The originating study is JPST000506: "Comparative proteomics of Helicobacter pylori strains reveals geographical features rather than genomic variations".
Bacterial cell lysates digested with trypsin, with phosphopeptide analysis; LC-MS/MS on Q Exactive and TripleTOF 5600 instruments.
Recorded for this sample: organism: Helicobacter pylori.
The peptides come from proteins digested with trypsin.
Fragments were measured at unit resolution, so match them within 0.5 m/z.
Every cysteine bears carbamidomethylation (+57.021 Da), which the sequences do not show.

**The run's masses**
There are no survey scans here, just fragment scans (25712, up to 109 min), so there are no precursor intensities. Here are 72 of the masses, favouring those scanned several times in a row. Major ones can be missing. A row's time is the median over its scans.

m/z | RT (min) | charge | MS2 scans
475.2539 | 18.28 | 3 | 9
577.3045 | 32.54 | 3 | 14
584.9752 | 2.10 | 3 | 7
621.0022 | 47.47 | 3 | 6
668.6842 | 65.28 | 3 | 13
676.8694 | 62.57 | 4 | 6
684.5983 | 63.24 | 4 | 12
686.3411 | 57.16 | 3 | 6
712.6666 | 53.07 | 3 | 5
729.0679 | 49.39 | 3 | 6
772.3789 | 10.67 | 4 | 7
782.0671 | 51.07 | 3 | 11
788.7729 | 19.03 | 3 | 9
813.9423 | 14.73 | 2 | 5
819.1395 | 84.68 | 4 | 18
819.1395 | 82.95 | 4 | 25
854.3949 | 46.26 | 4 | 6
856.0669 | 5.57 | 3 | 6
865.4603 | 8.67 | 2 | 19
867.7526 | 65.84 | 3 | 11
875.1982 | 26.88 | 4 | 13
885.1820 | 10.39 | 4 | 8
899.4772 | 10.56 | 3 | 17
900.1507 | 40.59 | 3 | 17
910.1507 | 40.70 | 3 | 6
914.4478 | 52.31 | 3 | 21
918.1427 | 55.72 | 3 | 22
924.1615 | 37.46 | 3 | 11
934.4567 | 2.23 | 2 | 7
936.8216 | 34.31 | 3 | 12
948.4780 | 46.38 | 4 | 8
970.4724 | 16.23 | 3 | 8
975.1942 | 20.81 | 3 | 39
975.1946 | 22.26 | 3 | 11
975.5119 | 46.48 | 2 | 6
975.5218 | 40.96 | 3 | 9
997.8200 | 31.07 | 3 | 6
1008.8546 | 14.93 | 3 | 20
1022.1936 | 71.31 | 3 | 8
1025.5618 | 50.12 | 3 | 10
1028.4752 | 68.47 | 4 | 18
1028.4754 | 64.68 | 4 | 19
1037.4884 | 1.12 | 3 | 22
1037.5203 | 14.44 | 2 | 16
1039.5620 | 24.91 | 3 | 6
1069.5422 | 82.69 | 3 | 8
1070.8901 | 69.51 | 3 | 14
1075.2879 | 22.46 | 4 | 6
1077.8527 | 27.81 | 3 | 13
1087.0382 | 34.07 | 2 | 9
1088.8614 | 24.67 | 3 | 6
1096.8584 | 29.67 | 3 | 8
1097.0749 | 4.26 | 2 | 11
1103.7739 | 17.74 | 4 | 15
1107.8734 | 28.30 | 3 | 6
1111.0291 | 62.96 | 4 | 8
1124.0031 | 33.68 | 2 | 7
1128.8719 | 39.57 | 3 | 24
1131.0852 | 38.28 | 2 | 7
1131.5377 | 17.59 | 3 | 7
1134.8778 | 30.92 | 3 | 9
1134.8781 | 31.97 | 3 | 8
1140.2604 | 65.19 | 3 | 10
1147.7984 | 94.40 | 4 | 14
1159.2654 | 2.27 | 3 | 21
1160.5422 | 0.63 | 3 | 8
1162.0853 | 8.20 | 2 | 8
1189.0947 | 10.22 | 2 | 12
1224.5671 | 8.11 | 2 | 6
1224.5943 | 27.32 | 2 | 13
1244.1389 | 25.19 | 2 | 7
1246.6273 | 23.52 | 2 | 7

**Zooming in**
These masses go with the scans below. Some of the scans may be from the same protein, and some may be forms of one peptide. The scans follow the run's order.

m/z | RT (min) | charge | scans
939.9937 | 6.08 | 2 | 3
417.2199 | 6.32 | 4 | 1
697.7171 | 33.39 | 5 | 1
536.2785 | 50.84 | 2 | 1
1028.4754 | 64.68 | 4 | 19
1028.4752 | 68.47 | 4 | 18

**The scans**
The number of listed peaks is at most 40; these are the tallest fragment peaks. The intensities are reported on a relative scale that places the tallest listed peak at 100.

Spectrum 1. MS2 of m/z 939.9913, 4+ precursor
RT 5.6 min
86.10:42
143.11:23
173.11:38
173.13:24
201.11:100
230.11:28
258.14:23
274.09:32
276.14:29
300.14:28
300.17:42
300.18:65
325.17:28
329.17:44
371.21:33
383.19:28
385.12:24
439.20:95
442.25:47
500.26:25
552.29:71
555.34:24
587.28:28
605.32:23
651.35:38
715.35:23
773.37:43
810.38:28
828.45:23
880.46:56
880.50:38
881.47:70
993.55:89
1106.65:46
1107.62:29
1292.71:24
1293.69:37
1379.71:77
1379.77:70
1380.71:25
Peptide matches:
1. SWAKNPHIVHALGNLLLISKNANSSLSNKPFEEK (confidence 0.30)
2. other (confidence 0.70)
Ions assigned:
276.14,y2
552.29,y4
325.17,y5++
1379.71,y12
274.09,b2
173.11,b3++
587.28,b5
258.14,y2-H2O
86.10,imm L/I

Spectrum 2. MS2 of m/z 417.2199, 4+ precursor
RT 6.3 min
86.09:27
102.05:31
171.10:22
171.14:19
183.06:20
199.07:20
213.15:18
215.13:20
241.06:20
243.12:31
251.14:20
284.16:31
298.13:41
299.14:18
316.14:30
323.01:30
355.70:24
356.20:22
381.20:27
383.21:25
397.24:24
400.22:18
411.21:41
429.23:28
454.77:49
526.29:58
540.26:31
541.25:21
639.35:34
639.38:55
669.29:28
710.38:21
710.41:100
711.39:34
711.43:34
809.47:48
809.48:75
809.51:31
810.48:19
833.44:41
Peptide matches: no confident match

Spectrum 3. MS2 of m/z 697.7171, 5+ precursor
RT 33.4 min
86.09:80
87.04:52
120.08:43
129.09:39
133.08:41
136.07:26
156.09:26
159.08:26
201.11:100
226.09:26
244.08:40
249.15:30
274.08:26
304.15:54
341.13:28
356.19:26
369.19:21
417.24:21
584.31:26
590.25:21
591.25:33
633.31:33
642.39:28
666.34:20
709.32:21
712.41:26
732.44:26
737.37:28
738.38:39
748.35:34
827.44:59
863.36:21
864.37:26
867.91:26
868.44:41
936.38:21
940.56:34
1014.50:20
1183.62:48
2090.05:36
Peptide matches: not identified

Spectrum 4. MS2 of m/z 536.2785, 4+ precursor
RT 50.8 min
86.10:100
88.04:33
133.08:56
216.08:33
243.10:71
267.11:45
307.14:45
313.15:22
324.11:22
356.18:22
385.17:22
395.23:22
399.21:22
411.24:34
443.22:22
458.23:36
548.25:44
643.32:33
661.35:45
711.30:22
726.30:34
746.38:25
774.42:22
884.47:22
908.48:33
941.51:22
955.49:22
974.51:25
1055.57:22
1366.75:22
Peptide matches:
1. LEELQKTHTIKSSVCNVR (confidence 0.85)
2. LELAQETRALENLQAISDK (confidence 0.05)
Another sequence also explains some of the peaks.
Ions assigned (top candidate):
88.04,y1++
548.25,y4
324.11,y5++
411.24,y7++
243.10,b2
307.14,b5++
661.35,b11++
941.51,y16-H2O++
86.10,imm L/I

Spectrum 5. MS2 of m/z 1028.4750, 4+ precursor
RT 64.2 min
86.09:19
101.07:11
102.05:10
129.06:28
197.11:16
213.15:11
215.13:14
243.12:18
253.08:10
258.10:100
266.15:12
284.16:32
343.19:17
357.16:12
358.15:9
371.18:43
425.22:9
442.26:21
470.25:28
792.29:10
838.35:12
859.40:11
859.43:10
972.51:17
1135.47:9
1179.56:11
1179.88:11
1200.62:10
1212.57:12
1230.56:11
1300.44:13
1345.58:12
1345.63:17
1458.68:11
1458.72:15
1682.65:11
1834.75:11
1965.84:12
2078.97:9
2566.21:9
Peptide matches:
1. SSQDNGKDCSM(ox)AALNLIKDSRPFGSLENELWLFSHK (confidence 0.60)
2. other (confidence 0.40)
Ions assigned:
284.16,y2
371.18,y3
129.06,y1-H2O
266.15,y2-H2O
86.09,imm L/I

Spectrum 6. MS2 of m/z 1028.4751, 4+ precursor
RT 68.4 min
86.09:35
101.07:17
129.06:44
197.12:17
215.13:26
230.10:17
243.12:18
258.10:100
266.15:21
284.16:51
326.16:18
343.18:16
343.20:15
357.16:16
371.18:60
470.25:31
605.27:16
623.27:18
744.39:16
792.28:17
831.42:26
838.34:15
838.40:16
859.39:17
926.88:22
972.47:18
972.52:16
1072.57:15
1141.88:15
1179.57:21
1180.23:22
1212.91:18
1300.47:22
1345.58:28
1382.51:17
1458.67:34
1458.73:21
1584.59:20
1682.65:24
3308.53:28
Peptide matches:
1. QTYIQMANKMMAAAMLGIDSCPIEGYDQEKVEAYLK (confidence 0.15)
2. SNAAINIGDSQTQTILENASSLSFYNNSVANFN(deam)GATTFK (confidence 0.10)
3. other (confidence 0.75)
Ions assigned (top candidate):
623.27,y5
1072.57,y18++
230.10,b2
197.12,b3++
129.06,y1-H2O
243.12,y2-NH3
101.07,a1
605.27,b10++ or y5-H2O
86.09,imm L/I

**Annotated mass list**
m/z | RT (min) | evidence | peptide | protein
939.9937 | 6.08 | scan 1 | SWAKNPHIVHALGNLLLISKNANSSLSNKPFEEK (only a guess) | -
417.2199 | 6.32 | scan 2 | unknown | -
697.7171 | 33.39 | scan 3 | unknown | -
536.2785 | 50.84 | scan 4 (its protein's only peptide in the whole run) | LEELQKTHTIKSSVCNVR | Hac prophage II protein (A0A7Z6SRJ1) (rests on one peptide)
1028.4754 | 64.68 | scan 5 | SSQDNGKDCSM(ox)AALNLIKDSRPFGSLENELWLFSHK (uncertain) | -
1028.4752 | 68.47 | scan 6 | QTYIQMANKMMAAAMLGIDSCPIEGYDQEKVEAYLK (only a guess) | -